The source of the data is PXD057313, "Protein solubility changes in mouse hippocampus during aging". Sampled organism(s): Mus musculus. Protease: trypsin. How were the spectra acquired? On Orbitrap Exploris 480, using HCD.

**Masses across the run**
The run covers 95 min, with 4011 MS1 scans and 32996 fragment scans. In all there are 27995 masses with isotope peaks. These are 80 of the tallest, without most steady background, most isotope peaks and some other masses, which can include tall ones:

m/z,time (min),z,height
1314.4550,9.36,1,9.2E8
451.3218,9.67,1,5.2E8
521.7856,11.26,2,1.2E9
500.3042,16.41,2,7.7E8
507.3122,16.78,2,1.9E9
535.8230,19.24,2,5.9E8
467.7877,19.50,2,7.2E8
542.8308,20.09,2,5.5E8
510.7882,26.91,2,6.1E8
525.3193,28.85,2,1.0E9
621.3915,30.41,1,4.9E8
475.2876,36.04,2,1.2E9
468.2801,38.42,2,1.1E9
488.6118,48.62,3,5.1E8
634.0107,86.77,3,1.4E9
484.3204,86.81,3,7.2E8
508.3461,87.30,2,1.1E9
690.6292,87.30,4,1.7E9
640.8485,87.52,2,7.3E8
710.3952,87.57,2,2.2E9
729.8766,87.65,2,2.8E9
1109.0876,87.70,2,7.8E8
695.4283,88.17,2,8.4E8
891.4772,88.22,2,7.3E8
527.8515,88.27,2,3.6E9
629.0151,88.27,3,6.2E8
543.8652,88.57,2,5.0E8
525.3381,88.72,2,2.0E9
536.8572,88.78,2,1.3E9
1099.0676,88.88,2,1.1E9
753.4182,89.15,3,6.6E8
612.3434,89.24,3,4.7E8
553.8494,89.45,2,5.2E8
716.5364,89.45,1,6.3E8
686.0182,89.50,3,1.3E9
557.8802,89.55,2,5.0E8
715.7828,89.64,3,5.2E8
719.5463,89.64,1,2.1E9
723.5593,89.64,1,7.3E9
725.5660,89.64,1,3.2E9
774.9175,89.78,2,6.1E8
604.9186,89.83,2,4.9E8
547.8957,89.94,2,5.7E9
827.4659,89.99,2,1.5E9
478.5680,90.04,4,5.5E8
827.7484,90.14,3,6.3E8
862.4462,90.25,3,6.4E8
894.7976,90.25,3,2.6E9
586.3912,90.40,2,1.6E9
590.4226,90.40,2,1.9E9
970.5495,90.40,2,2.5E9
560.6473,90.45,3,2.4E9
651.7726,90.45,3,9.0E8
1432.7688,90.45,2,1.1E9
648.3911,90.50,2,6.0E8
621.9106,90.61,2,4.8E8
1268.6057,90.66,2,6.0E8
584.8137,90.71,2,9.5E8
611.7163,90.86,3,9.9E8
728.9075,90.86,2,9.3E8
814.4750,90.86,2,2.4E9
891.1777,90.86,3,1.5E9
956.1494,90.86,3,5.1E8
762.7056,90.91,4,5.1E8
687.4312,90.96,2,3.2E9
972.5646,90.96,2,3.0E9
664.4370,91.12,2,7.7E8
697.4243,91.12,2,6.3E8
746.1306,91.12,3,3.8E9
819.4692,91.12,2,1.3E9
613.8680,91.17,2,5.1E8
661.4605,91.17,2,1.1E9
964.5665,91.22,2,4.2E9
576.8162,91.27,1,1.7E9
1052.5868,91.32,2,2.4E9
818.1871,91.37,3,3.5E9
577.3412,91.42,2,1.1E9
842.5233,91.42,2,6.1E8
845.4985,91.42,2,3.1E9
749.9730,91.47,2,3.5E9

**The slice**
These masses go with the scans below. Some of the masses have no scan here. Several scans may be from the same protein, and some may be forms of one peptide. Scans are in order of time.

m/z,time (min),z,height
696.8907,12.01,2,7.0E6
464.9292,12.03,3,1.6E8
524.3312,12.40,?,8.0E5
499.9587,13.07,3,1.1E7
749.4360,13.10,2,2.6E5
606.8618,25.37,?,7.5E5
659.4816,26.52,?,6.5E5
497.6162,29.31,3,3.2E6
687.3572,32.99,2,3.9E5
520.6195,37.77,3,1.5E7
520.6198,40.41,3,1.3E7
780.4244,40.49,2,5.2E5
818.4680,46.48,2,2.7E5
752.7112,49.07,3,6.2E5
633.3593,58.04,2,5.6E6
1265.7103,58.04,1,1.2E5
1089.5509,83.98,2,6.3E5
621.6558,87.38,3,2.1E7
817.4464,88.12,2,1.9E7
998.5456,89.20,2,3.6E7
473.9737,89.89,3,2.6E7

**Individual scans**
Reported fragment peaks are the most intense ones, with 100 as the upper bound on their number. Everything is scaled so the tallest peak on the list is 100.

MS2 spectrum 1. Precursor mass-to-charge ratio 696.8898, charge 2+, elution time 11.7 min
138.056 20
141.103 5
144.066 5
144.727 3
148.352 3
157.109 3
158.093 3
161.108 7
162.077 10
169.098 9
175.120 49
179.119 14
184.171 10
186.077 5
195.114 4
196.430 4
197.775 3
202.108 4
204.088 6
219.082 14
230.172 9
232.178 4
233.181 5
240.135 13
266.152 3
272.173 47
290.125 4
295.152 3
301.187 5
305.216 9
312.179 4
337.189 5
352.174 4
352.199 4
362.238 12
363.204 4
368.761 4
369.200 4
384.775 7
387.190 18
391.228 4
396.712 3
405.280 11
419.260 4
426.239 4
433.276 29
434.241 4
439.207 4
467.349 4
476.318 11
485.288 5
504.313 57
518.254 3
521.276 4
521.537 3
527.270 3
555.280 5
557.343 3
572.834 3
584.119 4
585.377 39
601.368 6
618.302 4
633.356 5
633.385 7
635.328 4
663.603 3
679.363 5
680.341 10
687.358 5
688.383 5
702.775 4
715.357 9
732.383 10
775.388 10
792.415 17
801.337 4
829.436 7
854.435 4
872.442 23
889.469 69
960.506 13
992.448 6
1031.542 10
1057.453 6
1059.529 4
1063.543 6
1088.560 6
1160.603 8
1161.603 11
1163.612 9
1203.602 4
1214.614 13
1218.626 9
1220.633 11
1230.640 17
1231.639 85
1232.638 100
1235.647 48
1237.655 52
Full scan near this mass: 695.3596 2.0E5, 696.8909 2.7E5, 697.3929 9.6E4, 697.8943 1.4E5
What it could be:
  [TMTpro]-GAAPPPAASGHR 99%
Source protein: Microtubule-associated protein 1A (Map1a, Q9QYR6)
Explained peaks:
y1-H2O 157.109
y1-NH3 158.093
y1 175.120
internal AAP 240.135
internal APP 266.152
y2-NH3 295.152
cleaved tag 305.216
y2 312.179
internal AAPP 337.189
y3-NH3 352.174
b1 362.238
internal APPP 363.204
y3 369.200
y8^2+ 396.712
a2 405.280
b2 433.276
internal PPPAA 434.241
y4-NH3 439.207
a3 476.318
b3 504.313
internal PPPAAS 521.276
y5 527.270
b4 601.368
prec-NH3^2+ 688.383
y8-NH3 775.388
y8 792.415
y9-NH3 872.442
y9 889.469
y10 960.506
y11 1031.542

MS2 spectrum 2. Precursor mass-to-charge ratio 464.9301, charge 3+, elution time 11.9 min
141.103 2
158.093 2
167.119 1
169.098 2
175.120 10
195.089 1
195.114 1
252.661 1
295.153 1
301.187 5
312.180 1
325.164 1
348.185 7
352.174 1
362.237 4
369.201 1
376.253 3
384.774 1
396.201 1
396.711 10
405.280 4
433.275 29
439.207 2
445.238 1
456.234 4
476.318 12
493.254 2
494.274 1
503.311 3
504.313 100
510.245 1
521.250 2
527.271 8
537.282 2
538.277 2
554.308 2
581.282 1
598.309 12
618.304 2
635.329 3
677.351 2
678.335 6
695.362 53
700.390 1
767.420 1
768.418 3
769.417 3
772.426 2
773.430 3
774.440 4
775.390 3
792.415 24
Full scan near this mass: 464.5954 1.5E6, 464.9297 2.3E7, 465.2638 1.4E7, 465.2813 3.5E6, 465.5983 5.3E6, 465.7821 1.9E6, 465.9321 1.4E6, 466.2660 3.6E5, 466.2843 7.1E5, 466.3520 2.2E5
Same neutral mass as scan 1, at another charge and at about the same time. The peaks in common include that scan's b2, b3, y1, y2, y3, y5, y8 and y8^2+.
What it could be:
  [TMTpro]-GAAPPPAASGHR 99%
Source protein: Microtubule-associated protein 1A (Map1a, Q9QYR6)
Explained peaks:
internal AP-CO 141.103
y1-NH3 158.093
internal PP-CO 167.119
internal AP 169.098
y1 175.120
internal GH 195.089
internal PP 195.114
y2-NH3 295.153
y2 312.180
y7^2+ 348.185
y3-NH3 352.174
b1 362.237
y3 369.201
y8^2+ 396.711
a2 405.280
b2 433.275
y4-NH3 439.207
y9^2+ 445.238
y4 456.234
a3 476.318
b3 504.313
y5-NH3 510.245
internal PAASGH 521.250
y5 527.271
y6-NH3 581.282
y6 598.309
y7-H2O 677.351
y7-NH3 678.335
y7 695.362
y8-NH3 775.390
y8 792.415

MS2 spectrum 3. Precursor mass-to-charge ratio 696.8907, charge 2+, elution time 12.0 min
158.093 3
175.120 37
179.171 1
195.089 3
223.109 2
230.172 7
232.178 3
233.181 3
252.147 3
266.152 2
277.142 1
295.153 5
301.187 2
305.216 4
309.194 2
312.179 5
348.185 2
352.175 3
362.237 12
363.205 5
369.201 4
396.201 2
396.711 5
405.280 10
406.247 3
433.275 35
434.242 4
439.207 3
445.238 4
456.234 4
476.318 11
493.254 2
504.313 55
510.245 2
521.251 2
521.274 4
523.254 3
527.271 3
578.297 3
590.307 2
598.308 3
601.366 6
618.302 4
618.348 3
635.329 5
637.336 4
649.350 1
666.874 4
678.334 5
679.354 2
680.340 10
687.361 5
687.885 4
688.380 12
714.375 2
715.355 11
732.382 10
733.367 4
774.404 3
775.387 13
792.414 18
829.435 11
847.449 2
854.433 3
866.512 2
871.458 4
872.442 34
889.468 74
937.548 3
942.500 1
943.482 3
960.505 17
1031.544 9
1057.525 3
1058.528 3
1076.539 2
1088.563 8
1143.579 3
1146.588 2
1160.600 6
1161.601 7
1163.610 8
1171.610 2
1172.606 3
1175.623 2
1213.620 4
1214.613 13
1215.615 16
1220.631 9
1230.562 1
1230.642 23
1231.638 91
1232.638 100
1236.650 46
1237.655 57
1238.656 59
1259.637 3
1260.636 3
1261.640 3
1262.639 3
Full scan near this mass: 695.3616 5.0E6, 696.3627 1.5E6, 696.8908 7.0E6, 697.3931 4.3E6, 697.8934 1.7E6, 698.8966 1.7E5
The same neutral mass as scan 2, at another charge and at about the same time. The peaks in common include that scan's y3, y4, y5, y6, y7^2+, y8, y8^2+ and y9^2+.
What it could be:
  [TMTpro]-GAAPPPAASGHR 99%
Source protein: Microtubule-associated protein 1A (Map1a, Q9QYR6)
Explained peaks:
y1-NH3 158.093
y1 175.120
internal GH 195.089
internal APP 266.152
y2-NH3 295.153
cleaved tag 305.216
y2 312.179
y7^2+ 348.185
y3-NH3 352.175
b1 362.237
internal APPP 363.205
y3 369.201
y8^2+ 396.711
a2 405.280
b2 433.275
internal PPPAA 434.242
y4-NH3 439.207
y9^2+ 445.238
y4 456.234
a3 476.318
b3 504.313
y5-NH3 510.245
internal PAASGH 521.251
internal PPPAAS 521.274
y5 527.271
y6 598.308
b4 601.366
y7-NH3 678.334
prec-H2O^2+ 687.885
prec-NH3^2+ 688.380
y8-H2O 774.404
y8-NH3 775.387
y8 792.414
b7 866.512
y9-H2O 871.458
y9-NH3 872.442
y9 889.468
b8 937.548
y10-H2O 942.500
y10-NH3 943.482
y10 960.505
y11 1031.544

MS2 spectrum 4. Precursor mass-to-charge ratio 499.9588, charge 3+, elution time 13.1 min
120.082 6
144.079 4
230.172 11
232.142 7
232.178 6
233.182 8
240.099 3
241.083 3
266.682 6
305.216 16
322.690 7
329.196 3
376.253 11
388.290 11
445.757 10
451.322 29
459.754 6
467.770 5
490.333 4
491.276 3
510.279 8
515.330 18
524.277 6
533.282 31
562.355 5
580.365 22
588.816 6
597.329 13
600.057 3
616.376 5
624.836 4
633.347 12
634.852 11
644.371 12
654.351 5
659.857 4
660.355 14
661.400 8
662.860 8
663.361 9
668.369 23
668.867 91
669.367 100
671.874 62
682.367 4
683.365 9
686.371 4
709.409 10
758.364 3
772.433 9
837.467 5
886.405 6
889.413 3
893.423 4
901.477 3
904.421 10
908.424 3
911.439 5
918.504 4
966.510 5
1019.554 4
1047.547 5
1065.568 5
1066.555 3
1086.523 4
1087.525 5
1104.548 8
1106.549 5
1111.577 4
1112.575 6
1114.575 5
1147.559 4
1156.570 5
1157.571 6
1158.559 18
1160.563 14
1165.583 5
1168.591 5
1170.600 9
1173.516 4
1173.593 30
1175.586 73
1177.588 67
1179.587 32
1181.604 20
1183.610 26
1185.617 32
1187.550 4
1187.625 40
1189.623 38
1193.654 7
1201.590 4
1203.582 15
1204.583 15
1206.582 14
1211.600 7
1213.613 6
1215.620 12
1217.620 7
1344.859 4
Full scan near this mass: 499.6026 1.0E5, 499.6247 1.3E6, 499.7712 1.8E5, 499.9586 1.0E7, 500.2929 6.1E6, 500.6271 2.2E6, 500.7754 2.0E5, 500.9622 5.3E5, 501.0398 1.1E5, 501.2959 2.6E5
What it could be:
  [TMTpro]-AREQEEK[TMTpro] 90%
Source protein: Microtubule-associated protein 1A (Map1a, Q9QYR6) (or a close relative)
Explained peaks:
b2^2+ 266.682
cleaved tag 305.216
b3-NH3^2+ 322.690
b1 376.253
y1 451.322
b5^2+ 459.754
b2-NH3 515.330
b6^2+ 524.277
y2-H2O 562.355
y2 580.365
b3-NH3 644.371
b3 661.400
y3 709.409
b4-NH3 772.433
y4 837.467
b5-NH3 901.477
b5 918.504
y5 966.510
a6 1019.554
b6 1047.547

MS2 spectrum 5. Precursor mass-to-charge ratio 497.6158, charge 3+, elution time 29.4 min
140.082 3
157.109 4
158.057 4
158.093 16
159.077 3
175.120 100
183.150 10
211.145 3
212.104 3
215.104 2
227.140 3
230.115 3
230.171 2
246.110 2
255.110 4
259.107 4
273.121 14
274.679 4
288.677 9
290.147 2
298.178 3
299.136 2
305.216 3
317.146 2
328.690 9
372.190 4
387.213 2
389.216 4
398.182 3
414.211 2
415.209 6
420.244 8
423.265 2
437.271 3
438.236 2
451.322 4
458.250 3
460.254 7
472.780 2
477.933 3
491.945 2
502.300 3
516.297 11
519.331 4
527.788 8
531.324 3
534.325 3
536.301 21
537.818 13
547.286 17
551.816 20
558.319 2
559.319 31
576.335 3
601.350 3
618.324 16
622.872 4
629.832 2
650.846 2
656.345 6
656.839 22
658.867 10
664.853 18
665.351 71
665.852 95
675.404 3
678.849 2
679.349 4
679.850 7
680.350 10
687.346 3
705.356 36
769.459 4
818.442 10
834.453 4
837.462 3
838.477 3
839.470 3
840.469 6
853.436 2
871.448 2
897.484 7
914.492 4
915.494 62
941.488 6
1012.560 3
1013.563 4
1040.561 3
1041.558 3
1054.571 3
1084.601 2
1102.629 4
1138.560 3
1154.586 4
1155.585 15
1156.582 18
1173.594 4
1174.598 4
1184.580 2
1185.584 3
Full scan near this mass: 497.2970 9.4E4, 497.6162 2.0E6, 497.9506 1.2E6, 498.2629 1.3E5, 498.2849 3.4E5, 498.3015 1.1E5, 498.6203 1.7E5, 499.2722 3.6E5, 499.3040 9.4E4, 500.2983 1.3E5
What it could be:
  [TMTpro]-DRPLSASAVDR 99%
Source protein: Laminin subunit alpha-1 (Lama1, P19137)
Explained peaks:
y1-H2O 157.109
y1-NH3 158.093
internal SA 159.077
y1 175.120
internal PL-CO 183.150
internal PL 211.145
internal ASA-H2O 212.104
internal VD 215.104
internal ASA 230.115
internal SAS 246.110
y2-NH3 273.121
b2^2+ 288.677
y2 290.147
internal PLS 298.178
cleaved tag 305.216
internal SASA 317.146
b3-NH3^2+ 328.690
y3-NH3 372.190
y3 389.216
b1 420.244
y9^2+ 458.250
y4 460.254
b6^2+ 472.780
prec-NH3^3+ 491.945
b7^2+ 516.297
y10-NH3^2+ 527.788
y10^2+ 536.301
y5 547.286
b8^2+ 551.816
b2-NH3 559.319
b9^2+ 601.350
y6 618.324
b10^2+ 658.867
y7-H2O 687.346
y7 705.356
b4-NH3 769.459
y8 818.442
y9-H2O 897.484
y9 915.494
y10-NH3 1054.571
b8 1102.629

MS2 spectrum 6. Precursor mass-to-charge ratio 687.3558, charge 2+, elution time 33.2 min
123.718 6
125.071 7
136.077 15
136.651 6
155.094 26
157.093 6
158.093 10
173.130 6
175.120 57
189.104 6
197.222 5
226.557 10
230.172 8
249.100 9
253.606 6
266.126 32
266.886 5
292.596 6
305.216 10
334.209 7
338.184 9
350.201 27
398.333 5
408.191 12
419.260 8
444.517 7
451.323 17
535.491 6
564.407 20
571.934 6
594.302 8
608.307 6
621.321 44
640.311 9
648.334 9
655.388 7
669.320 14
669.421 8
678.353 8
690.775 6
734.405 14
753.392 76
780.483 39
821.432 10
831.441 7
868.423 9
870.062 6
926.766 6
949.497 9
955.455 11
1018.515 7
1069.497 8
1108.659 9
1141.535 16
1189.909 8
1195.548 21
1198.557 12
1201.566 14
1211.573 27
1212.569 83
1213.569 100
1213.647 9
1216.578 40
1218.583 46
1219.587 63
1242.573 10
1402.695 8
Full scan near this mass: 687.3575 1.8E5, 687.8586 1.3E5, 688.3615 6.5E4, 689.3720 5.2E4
What it could be:
  [TMTpro]-NSDISQSYR 99%
Source protein: Protein MTSS 1 (Mtss1, Q8R1S4)
Explained peaks:
imm Y 136.077
y1-NH3 158.093
y1 175.120
cleaved tag 305.216
y2 338.184
y3-NH3 408.191
b1 419.260
b3 621.321
y5 640.311
prec-H2O^2+ 678.353
b4 734.405
y6 753.392
b5 821.432
y7 868.423
b6 949.497
y8 955.455
b7-H2O 1018.515

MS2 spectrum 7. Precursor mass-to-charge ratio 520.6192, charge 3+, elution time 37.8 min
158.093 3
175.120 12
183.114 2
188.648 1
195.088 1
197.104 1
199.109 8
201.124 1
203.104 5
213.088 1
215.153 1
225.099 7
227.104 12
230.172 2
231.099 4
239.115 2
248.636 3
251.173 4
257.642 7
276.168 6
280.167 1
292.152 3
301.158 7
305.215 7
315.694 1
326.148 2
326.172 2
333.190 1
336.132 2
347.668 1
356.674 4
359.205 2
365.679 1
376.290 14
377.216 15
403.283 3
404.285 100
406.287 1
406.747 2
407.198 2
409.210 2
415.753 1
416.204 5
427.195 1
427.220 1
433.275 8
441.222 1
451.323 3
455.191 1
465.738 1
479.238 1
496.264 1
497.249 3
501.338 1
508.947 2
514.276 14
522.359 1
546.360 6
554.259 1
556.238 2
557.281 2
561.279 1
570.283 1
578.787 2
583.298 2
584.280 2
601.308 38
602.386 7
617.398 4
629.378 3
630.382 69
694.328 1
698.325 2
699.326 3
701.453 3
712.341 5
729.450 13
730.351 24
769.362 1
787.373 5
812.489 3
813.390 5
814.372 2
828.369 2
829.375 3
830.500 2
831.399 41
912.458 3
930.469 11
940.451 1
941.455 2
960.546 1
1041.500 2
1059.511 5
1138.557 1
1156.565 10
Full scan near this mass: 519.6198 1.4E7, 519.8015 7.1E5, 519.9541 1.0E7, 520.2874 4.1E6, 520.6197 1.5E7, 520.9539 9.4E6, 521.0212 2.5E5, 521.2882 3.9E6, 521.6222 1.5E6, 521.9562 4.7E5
What it could be:
  [TMTpro]-VPEVTESHTTR 99%
Source protein: Microtubule-associated protein 1A (Map1a, Q9QYR6)
Explained peaks:
y1-NH3 158.093
y1 175.120
internal VT-H2O 183.114
internal SH-CO 197.104
internal PE-CO 199.109
internal VT 201.124
internal TT 203.104
internal TE-H2O 213.088
internal SH 225.099
internal PE 227.104
internal TE 231.099
internal HT 239.115
y4-H2O^2+ 248.636
y4^2+ 257.642
y2 276.168
y5-H2O^2+ 292.152
y5^2+ 301.158
cleaved tag 305.215
internal SHT 326.148
internal PEV 326.172
y6-H2O^2+ 356.674
y3-H2O 359.205
y6^2+ 365.679
a1 376.290
y3 377.216
b1 404.285
y7-H2O^2+ 407.198
y7^2+ 416.204
internal SHTT 427.195
internal PEVT 427.220
internal TESH 455.191
y8^2+ 465.738
y4-H2O 496.264
y4-NH3 497.249
b2 501.338
y4 514.276
y10^2+ 578.787
y5-H2O 583.298
y5-NH3 584.280
y5 601.308
a3 602.386
b3 630.382
a4 701.453
y6-H2O 712.341
b4 729.450
y6 730.351
b5-H2O 812.489
y7-H2O 813.390
y7-NH3 814.372
b5 830.500
y7 831.399
y8-H2O 912.458
y8 930.469
y9-H2O 1041.500
y9 1059.511
y10-H2O 1138.557
y10 1156.565

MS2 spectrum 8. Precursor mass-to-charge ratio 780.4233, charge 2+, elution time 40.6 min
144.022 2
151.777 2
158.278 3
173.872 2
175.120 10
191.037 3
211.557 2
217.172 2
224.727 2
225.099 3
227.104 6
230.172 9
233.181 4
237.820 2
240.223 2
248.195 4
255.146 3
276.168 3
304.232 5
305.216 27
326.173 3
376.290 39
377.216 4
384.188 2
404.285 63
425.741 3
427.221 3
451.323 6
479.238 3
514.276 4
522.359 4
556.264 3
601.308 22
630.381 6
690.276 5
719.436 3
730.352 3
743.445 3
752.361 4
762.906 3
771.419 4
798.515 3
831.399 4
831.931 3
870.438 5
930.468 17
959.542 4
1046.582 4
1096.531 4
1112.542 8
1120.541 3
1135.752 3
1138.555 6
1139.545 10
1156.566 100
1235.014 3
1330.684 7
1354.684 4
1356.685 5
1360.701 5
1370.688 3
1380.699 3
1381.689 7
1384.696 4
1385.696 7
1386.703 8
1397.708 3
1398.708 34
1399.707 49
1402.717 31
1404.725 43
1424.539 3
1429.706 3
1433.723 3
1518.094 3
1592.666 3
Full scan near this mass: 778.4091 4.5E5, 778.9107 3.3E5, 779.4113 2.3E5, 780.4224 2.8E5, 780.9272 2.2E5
Same neutral mass as scan 7, in a different charge state, but 3 min later. Shared peaks include scan 7's y2, y3, y4, y5, y6, y7, y8 and y10.
What it could be:
  [TMTpro]-VPEVTESHTTR 99%
Source protein: Microtubule-associated protein 1A (Map1a, Q9QYR6)
Explained peaks:
y1 175.120
internal SH 225.099
internal PE 227.104
y2 276.168
cleaved tag 305.216
internal PEV 326.173
a1 376.290
y3 377.216
b1 404.285
internal PEVT 427.221
y4 514.276
internal PEVTE 556.264
y5 601.308
b3 630.381
y6 730.352
prec-H2O^2+ 771.419
y7 831.399
y8 930.468
b6 959.542
b7 1046.582
y10-H2O 1138.555
y10-NH3 1139.545
y10 1156.566

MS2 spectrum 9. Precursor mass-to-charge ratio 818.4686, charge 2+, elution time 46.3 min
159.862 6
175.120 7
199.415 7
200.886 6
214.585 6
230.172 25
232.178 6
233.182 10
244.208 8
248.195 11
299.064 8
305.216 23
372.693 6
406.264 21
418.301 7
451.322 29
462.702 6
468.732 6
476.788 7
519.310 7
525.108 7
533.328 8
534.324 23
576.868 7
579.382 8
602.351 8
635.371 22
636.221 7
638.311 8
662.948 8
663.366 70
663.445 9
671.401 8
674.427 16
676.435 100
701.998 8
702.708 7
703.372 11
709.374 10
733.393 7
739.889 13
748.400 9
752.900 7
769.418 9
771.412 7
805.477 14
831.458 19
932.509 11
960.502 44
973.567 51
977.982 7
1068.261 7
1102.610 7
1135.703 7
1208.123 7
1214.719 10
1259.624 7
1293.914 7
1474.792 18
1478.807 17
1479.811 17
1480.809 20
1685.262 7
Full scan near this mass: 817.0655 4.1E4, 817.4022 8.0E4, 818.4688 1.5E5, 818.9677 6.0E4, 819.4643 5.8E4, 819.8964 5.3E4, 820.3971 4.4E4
What it could be:
  [TMTpro]-TQEPAEPQK[TMTpro] 99%
Source protein: Microtubule-associated protein 1A (Map1a, Q9QYR6)
Explained peaks:
cleaved tag 305.216
b1 406.264
y1 451.322
b2 534.324
y2 579.382
a3 635.371
b3 663.366
y3 676.435
y4 805.477
b5 831.458
a6 932.509
b6 960.502
y6 973.567
y7 1102.610

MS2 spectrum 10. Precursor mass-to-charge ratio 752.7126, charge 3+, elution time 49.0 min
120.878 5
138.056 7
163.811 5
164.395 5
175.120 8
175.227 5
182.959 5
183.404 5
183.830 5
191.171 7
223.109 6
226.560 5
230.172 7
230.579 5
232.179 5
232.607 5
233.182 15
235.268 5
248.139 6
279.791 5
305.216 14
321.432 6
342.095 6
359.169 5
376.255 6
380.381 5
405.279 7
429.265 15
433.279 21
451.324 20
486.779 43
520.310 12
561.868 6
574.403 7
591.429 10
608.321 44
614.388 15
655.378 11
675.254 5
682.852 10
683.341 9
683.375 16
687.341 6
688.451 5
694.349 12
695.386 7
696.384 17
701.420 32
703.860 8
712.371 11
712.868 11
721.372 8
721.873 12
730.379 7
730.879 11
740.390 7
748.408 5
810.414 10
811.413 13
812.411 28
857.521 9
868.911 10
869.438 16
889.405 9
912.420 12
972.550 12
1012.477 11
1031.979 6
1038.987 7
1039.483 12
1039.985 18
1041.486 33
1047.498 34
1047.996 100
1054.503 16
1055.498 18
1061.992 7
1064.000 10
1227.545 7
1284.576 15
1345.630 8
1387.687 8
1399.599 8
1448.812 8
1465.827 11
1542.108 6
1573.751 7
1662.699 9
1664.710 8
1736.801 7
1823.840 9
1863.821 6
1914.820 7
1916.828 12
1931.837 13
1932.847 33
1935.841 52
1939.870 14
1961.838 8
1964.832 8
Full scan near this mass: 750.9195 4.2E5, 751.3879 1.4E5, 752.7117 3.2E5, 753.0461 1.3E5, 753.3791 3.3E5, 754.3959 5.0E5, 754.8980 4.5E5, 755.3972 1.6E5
What it could be:
  [TMTpro]-QSYGEGDQDDRSYK[TMTpro] 99%
Source protein: Actin-binding LIM protein 2 (Ablim2, Q8BL65)
Explained peaks:
cleaved tag 305.216
internal DRS 359.169
a1 405.279
y4^2+ 429.265
b1 433.279
y1 451.324
y5^2+ 486.779
b2 520.310
y7^2+ 608.321
y2 614.388
a3 655.378
b3 683.375
y9^2+ 694.349
y3 701.420
b4 740.390
y4 857.521
y12^2+ 868.911
b5 869.438
y13^2+ 912.420
y5 972.550
b7 1041.486
b9 1284.576
y9 1387.687
b10 1399.599
y11 1573.751
y12 1736.801
y13 1823.840

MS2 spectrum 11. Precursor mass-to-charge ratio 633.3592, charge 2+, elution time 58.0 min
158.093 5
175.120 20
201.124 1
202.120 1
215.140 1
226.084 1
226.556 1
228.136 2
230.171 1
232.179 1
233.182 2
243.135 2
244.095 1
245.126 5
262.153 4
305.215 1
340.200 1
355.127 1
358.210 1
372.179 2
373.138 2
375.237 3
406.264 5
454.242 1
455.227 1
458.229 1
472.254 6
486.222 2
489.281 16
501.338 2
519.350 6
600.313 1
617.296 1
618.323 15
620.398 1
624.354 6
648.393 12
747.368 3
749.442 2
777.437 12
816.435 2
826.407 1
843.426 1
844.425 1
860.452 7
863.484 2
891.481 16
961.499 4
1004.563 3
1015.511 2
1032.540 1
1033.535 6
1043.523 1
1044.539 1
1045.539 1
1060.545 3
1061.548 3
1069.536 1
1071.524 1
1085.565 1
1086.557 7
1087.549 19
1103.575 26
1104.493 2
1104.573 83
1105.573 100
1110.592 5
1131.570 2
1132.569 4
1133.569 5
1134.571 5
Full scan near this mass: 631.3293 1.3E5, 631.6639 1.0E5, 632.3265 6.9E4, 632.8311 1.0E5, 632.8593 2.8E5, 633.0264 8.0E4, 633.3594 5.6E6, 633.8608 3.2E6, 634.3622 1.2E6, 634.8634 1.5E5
What it could be:
  [TMTpro]-TLEENLSR 99%
Source protein: Laminin subunit alpha-1 (Lama1, P19137)
Explained peaks:
y1-NH3 158.093
y1 175.120
y2-NH3 245.126
y2 262.153
cleaved tag 305.215
internal EEN-H2O 355.127
y3-NH3 358.210
internal LEE 372.179
internal EEN 373.138
y3 375.237
b1 406.264
y4-NH3 472.254
internal LEEN 486.222
y4 489.281
b2-H2O 501.338
b2 519.350
y5-H2O 600.313
y5 618.323
a3 620.398
prec-H2O^2+ 624.354
b3 648.393
y6 747.368
a4 749.442
b4 777.437
y7-NH3 843.426
y7 860.452
a5 863.484
b5 891.481
b6 1004.563

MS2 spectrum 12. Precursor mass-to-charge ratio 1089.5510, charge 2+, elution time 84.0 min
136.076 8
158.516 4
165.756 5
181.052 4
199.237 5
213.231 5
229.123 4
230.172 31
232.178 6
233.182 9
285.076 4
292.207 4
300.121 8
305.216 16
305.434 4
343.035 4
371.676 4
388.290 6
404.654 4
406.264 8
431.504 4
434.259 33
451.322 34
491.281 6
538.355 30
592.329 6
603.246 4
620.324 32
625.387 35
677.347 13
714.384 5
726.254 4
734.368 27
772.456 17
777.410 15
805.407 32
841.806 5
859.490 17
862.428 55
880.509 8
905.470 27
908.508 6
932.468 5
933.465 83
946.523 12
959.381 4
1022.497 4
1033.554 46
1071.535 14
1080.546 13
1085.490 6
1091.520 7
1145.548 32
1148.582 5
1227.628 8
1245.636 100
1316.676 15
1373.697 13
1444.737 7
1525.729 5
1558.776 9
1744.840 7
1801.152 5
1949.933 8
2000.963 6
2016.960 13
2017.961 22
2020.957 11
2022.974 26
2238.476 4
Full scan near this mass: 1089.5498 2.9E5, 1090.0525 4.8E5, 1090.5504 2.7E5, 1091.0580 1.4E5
What it could be:
  [TMTpro]-EGEGGAGAPDSSSFSSK[TMTpro] 99%
Source protein: Microtubule-associated protein 1A (Map1a, Q9QYR6)
Explained peaks:
internal PDS 300.121
cleaved tag 305.216
a1 406.264
b1 434.259
y1 451.322
b2 491.281
y2 538.355
a3 592.329
b3 620.324
y3 625.387
b4 677.347
b5 734.368
y4 772.456
a6 777.410
b6 805.407
y5 859.490
b7 862.428
a8 905.470
b8 933.465
y6 946.523
y7 1033.554
prec-H2O^2+ 1080.546
b10 1145.548
y8 1148.582
y9-H2O 1227.628
y9 1245.636
y10 1316.676
y11 1373.697
y12 1444.737
y14 1558.776
y16 1744.840

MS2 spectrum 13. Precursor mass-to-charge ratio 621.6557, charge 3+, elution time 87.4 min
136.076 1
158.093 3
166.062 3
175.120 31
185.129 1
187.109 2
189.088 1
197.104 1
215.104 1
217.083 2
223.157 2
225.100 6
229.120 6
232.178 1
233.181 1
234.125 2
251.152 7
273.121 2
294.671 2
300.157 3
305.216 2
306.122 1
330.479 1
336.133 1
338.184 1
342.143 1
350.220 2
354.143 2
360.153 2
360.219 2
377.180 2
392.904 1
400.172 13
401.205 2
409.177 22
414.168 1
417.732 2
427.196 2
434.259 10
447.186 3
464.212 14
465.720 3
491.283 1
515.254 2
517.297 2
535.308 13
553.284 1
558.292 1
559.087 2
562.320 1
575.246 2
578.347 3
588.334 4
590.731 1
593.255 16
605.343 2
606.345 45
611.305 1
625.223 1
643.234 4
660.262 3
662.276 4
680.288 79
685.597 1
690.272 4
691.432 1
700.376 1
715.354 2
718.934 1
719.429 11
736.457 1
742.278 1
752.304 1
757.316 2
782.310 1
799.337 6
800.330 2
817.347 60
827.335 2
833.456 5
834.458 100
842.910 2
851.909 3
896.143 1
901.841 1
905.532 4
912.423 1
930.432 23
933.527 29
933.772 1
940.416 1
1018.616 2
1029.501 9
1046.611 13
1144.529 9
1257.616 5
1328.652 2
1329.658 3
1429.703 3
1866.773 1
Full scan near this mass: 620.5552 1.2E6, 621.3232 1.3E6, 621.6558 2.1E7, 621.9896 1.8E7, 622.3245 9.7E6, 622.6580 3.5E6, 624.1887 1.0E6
What it could be:
  [TMTpro]-ETALDVLHSESSDR 99%
Source protein: Merlin (Nf2, P46662)
Explained peaks:
y1-NH3 158.093
y1 175.120
internal AL 185.129
internal DV-CO 187.109
internal SE-CO 189.088
internal HS-CO 197.104
internal DV 215.104
internal SE 217.083
internal LH-CO 223.157
internal HS 225.100
internal LD 229.120
internal LH 251.152
y2-NH3 273.121
internal ALD 300.157
cleaved tag 305.216
internal HSE-H2O 336.133
internal LHS 338.184
internal VLH 350.220
internal HSE 354.143
y3-NH3 360.153
y3 377.180
y7-H2O^2+ 400.172
internal TALD 401.205
y7^2+ 409.177
b1 434.259
y4-NH3 447.186
y4 464.212
y8^2+ 465.720
y9^2+ 515.254
b2-H2O 517.297
b2 535.308
y5-H2O 575.246
a3 578.347
b3-H2O 588.334
y5 593.255
b3 606.345
y6-H2O 662.276
y6 680.288
a4 691.432
b10^2+ 700.376
y13^2+ 715.354
b4 719.429
y7-H2O 799.337
y7 817.347
b5 834.458
a6 905.532
y8-H2O 912.423
y8 930.432
b6 933.527
a7 1018.616
y9 1029.501
b7 1046.611
y10 1144.529
y11 1257.616
y12 1328.652
y12 iso1 1329.658
y13 1429.703

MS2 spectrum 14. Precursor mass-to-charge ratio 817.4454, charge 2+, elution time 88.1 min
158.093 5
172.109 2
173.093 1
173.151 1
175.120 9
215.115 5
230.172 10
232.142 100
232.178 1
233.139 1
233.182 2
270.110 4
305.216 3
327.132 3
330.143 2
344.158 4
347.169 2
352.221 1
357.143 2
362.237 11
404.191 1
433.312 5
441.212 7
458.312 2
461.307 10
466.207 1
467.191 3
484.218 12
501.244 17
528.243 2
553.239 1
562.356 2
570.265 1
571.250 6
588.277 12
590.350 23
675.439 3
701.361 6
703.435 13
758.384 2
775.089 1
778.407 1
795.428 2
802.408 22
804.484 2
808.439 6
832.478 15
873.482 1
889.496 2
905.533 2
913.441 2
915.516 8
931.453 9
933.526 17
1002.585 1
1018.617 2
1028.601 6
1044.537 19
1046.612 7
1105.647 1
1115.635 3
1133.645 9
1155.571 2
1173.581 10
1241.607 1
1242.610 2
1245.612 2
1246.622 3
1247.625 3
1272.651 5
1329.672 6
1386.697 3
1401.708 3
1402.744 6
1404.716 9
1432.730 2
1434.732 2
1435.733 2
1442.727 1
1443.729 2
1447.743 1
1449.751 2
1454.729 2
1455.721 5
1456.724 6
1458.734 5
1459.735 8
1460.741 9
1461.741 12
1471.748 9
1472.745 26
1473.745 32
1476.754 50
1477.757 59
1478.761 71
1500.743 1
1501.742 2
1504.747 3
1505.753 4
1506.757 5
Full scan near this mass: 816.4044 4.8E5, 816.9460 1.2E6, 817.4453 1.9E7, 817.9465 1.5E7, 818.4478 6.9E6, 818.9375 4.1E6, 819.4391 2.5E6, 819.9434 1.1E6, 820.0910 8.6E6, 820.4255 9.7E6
What it could be:
  [TMTpro]-GVEIETISPGDGR 99%
Source protein: Peptidyl-prolyl cis-trans isomerase FKBP1B (Fkbp1b, Q9Z2I2)
Explained peaks:
y1-NH3 158.093
y1 175.120
y2-NH3 215.115
y2 232.142
internal PGD 270.110
cleaved tag 305.216
internal PGDG 327.132
y3-NH3 330.143
y3 347.169
internal SPGD 357.143
b1 362.237
y4 404.191
a2 433.312
b2 461.307
y5-NH3 484.218
y5 501.244
a3 562.356
y6-H2O 570.265
y6-NH3 571.250
y6 588.277
b3 590.350
a4 675.439
y7 701.361
b4 703.435
y8 802.408
a5 804.484
prec-H2O^2+ 808.439
b5 832.478
a6 905.533
y9-H2O 913.441
b6-H2O 915.516
y9 931.453
b6 933.526
a7 1018.617
b7-H2O 1028.601
y10 1044.537
b7 1046.612
a8 1105.647
b8-H2O 1115.635
b8 1133.645
y11-H2O 1155.571
y11 1173.581
y12 1272.651
b11 1402.744

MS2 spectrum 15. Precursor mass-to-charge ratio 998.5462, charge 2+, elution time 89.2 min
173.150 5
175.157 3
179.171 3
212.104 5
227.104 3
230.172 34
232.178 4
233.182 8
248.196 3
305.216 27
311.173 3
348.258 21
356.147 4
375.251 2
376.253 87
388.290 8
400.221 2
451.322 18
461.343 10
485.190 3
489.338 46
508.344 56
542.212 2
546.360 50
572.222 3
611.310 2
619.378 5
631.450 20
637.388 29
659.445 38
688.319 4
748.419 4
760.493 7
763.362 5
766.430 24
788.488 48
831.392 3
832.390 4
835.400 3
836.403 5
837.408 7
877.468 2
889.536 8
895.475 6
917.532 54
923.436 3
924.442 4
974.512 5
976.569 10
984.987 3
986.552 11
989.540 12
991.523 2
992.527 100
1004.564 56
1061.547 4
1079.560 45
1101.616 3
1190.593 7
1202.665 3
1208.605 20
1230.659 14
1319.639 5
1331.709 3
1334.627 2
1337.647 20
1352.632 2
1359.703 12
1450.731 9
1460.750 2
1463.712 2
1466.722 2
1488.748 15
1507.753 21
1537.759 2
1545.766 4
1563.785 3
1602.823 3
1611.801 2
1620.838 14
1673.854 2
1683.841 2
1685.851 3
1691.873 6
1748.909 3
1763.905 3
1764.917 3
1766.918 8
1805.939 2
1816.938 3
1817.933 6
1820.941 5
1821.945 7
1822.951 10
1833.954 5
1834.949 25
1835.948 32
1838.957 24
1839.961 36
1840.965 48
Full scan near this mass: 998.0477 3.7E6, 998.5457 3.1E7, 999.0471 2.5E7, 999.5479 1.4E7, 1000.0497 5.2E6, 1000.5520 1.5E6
What it could be:
  [TMTpro]-ALGLEESPEEEGK[TMTpro] 99%
Source protein: Microtubule-associated protein 1A (Map1a, Q9QYR6)
Explained peaks:
internal PE 227.104
cleaved tag 305.216
a1 348.258
internal PEE 356.147
b1 376.253
y1 451.322
a2 461.343
internal PEEE 485.190
b2 489.338
y2 508.344
internal PEEEG 542.212
b3 546.360
y3-H2O 619.378
a4 631.450
y3 637.388
b4 659.445
y4-H2O 748.419
a5 760.493
y4 766.430
b5 788.488
y5-H2O 877.468
a6 889.536
y5 895.475
b6 917.532
y6-H2O 974.512
a7 976.569
b7-H2O 986.552
prec-H2O^2+ 989.540
y6 992.527
b7 1004.564
y7-H2O 1061.547
y7 1079.560
b8 1101.616
y8-H2O 1190.593
a9 1202.665
y8 1208.605
b9 1230.659
y9-H2O 1319.639
a10 1331.709
y9 1337.647
b10 1359.703
y10 1450.731
a11 1460.750
b11 1488.748
y11 1507.753
b12 1545.766
y12-H2O 1602.823
y12 1620.838

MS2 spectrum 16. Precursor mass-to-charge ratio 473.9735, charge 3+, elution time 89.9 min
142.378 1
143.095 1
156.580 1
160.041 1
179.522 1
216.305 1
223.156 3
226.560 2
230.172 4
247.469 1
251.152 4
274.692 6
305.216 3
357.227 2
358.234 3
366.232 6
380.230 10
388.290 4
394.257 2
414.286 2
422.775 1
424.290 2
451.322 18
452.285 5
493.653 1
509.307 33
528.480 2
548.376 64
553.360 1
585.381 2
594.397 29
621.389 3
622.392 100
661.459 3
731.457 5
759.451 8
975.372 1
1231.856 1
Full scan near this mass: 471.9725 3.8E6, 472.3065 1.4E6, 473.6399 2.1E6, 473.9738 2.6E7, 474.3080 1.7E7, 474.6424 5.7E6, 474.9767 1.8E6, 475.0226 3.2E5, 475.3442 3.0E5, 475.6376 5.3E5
What it could be:
  [TMTpro]-FGLHLPK[TMTpro] 99%
Source protein: YjeF N-terminal domain-containing protein 3 (Yjefn3, F6W8I0)
Explained peaks:
internal LH-CO 223.156
internal LH 251.152
y2^2+ 274.692
cleaved tag 305.216
b4^2+ 380.230
a1 424.290
y1 451.322
b1 452.285
b2 509.307
y2 548.376
a3 594.397
b3 622.392
y3 661.459
a4 731.457
b4 759.451

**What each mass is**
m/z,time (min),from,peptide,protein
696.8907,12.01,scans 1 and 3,[TMTpro]-GAAPPPAASGHR,Map1a
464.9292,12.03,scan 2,[TMTpro]-GAAPPPAASGHR,Map1a
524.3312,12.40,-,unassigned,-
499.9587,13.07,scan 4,[TMTpro]-AREQEEK[TMTpro],Map1a (or a close relative)
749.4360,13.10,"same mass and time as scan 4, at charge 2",[TMTpro]-AREQEEK[TMTpro],Map1a (or a close relative)
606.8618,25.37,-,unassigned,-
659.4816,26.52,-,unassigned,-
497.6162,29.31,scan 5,[TMTpro]-DRPLSASAVDR,Lama1
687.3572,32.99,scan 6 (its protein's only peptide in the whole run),[TMTpro]-NSDISQSYR,Mtss1 (rests on one peptide)
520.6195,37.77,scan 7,[TMTpro]-VPEVTESHTTR,Map1a
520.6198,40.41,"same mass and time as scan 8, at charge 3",[TMTpro]-VPEVTESHTTR,Map1a
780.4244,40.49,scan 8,[TMTpro]-VPEVTESHTTR,Map1a
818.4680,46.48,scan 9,[TMTpro]-TQEPAEPQK[TMTpro],Map1a
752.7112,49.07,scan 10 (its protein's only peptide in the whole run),[TMTpro]-QSYGEGDQDDRSYK[TMTpro],Ablim2 (rests on one peptide)
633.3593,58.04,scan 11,[TMTpro]-TLEENLSR,Lama1
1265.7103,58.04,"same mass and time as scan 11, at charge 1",[TMTpro]-TLEENLSR,Lama1
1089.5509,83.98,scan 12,[TMTpro]-EGEGGAGAPDSSSFSSK[TMTpro],Map1a
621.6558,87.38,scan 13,[TMTpro]-ETALDVLHSESSDR,Nf2
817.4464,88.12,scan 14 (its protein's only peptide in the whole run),[TMTpro]-GVEIETISPGDGR,Fkbp1b (rests on one peptide)
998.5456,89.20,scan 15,[TMTpro]-ALGLEESPEEEGK[TMTpro],Map1a
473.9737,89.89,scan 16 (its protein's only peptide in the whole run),[TMTpro]-FGLHLPK[TMTpro],Yjefn3 (rests on one peptide)

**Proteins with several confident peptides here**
- Scans 1, 2, 3, 4, 7, 8, 9, 12 and 15: 6 peptides of Microtubule-associated protein 1A (Map1a, Q9QYR6). These scans cover residues 510-521, 1113-1121, 1600-1619 and 1888-1915 of its 2776 residues. 1 of the peptides could also come from a close relative.
- Scans 5 and 11: 2 peptides of Laminin subunit alpha-1 (Lama1, P19137). These scans cover residues 2097-2104 and 2882-2892 of its 3083 residues.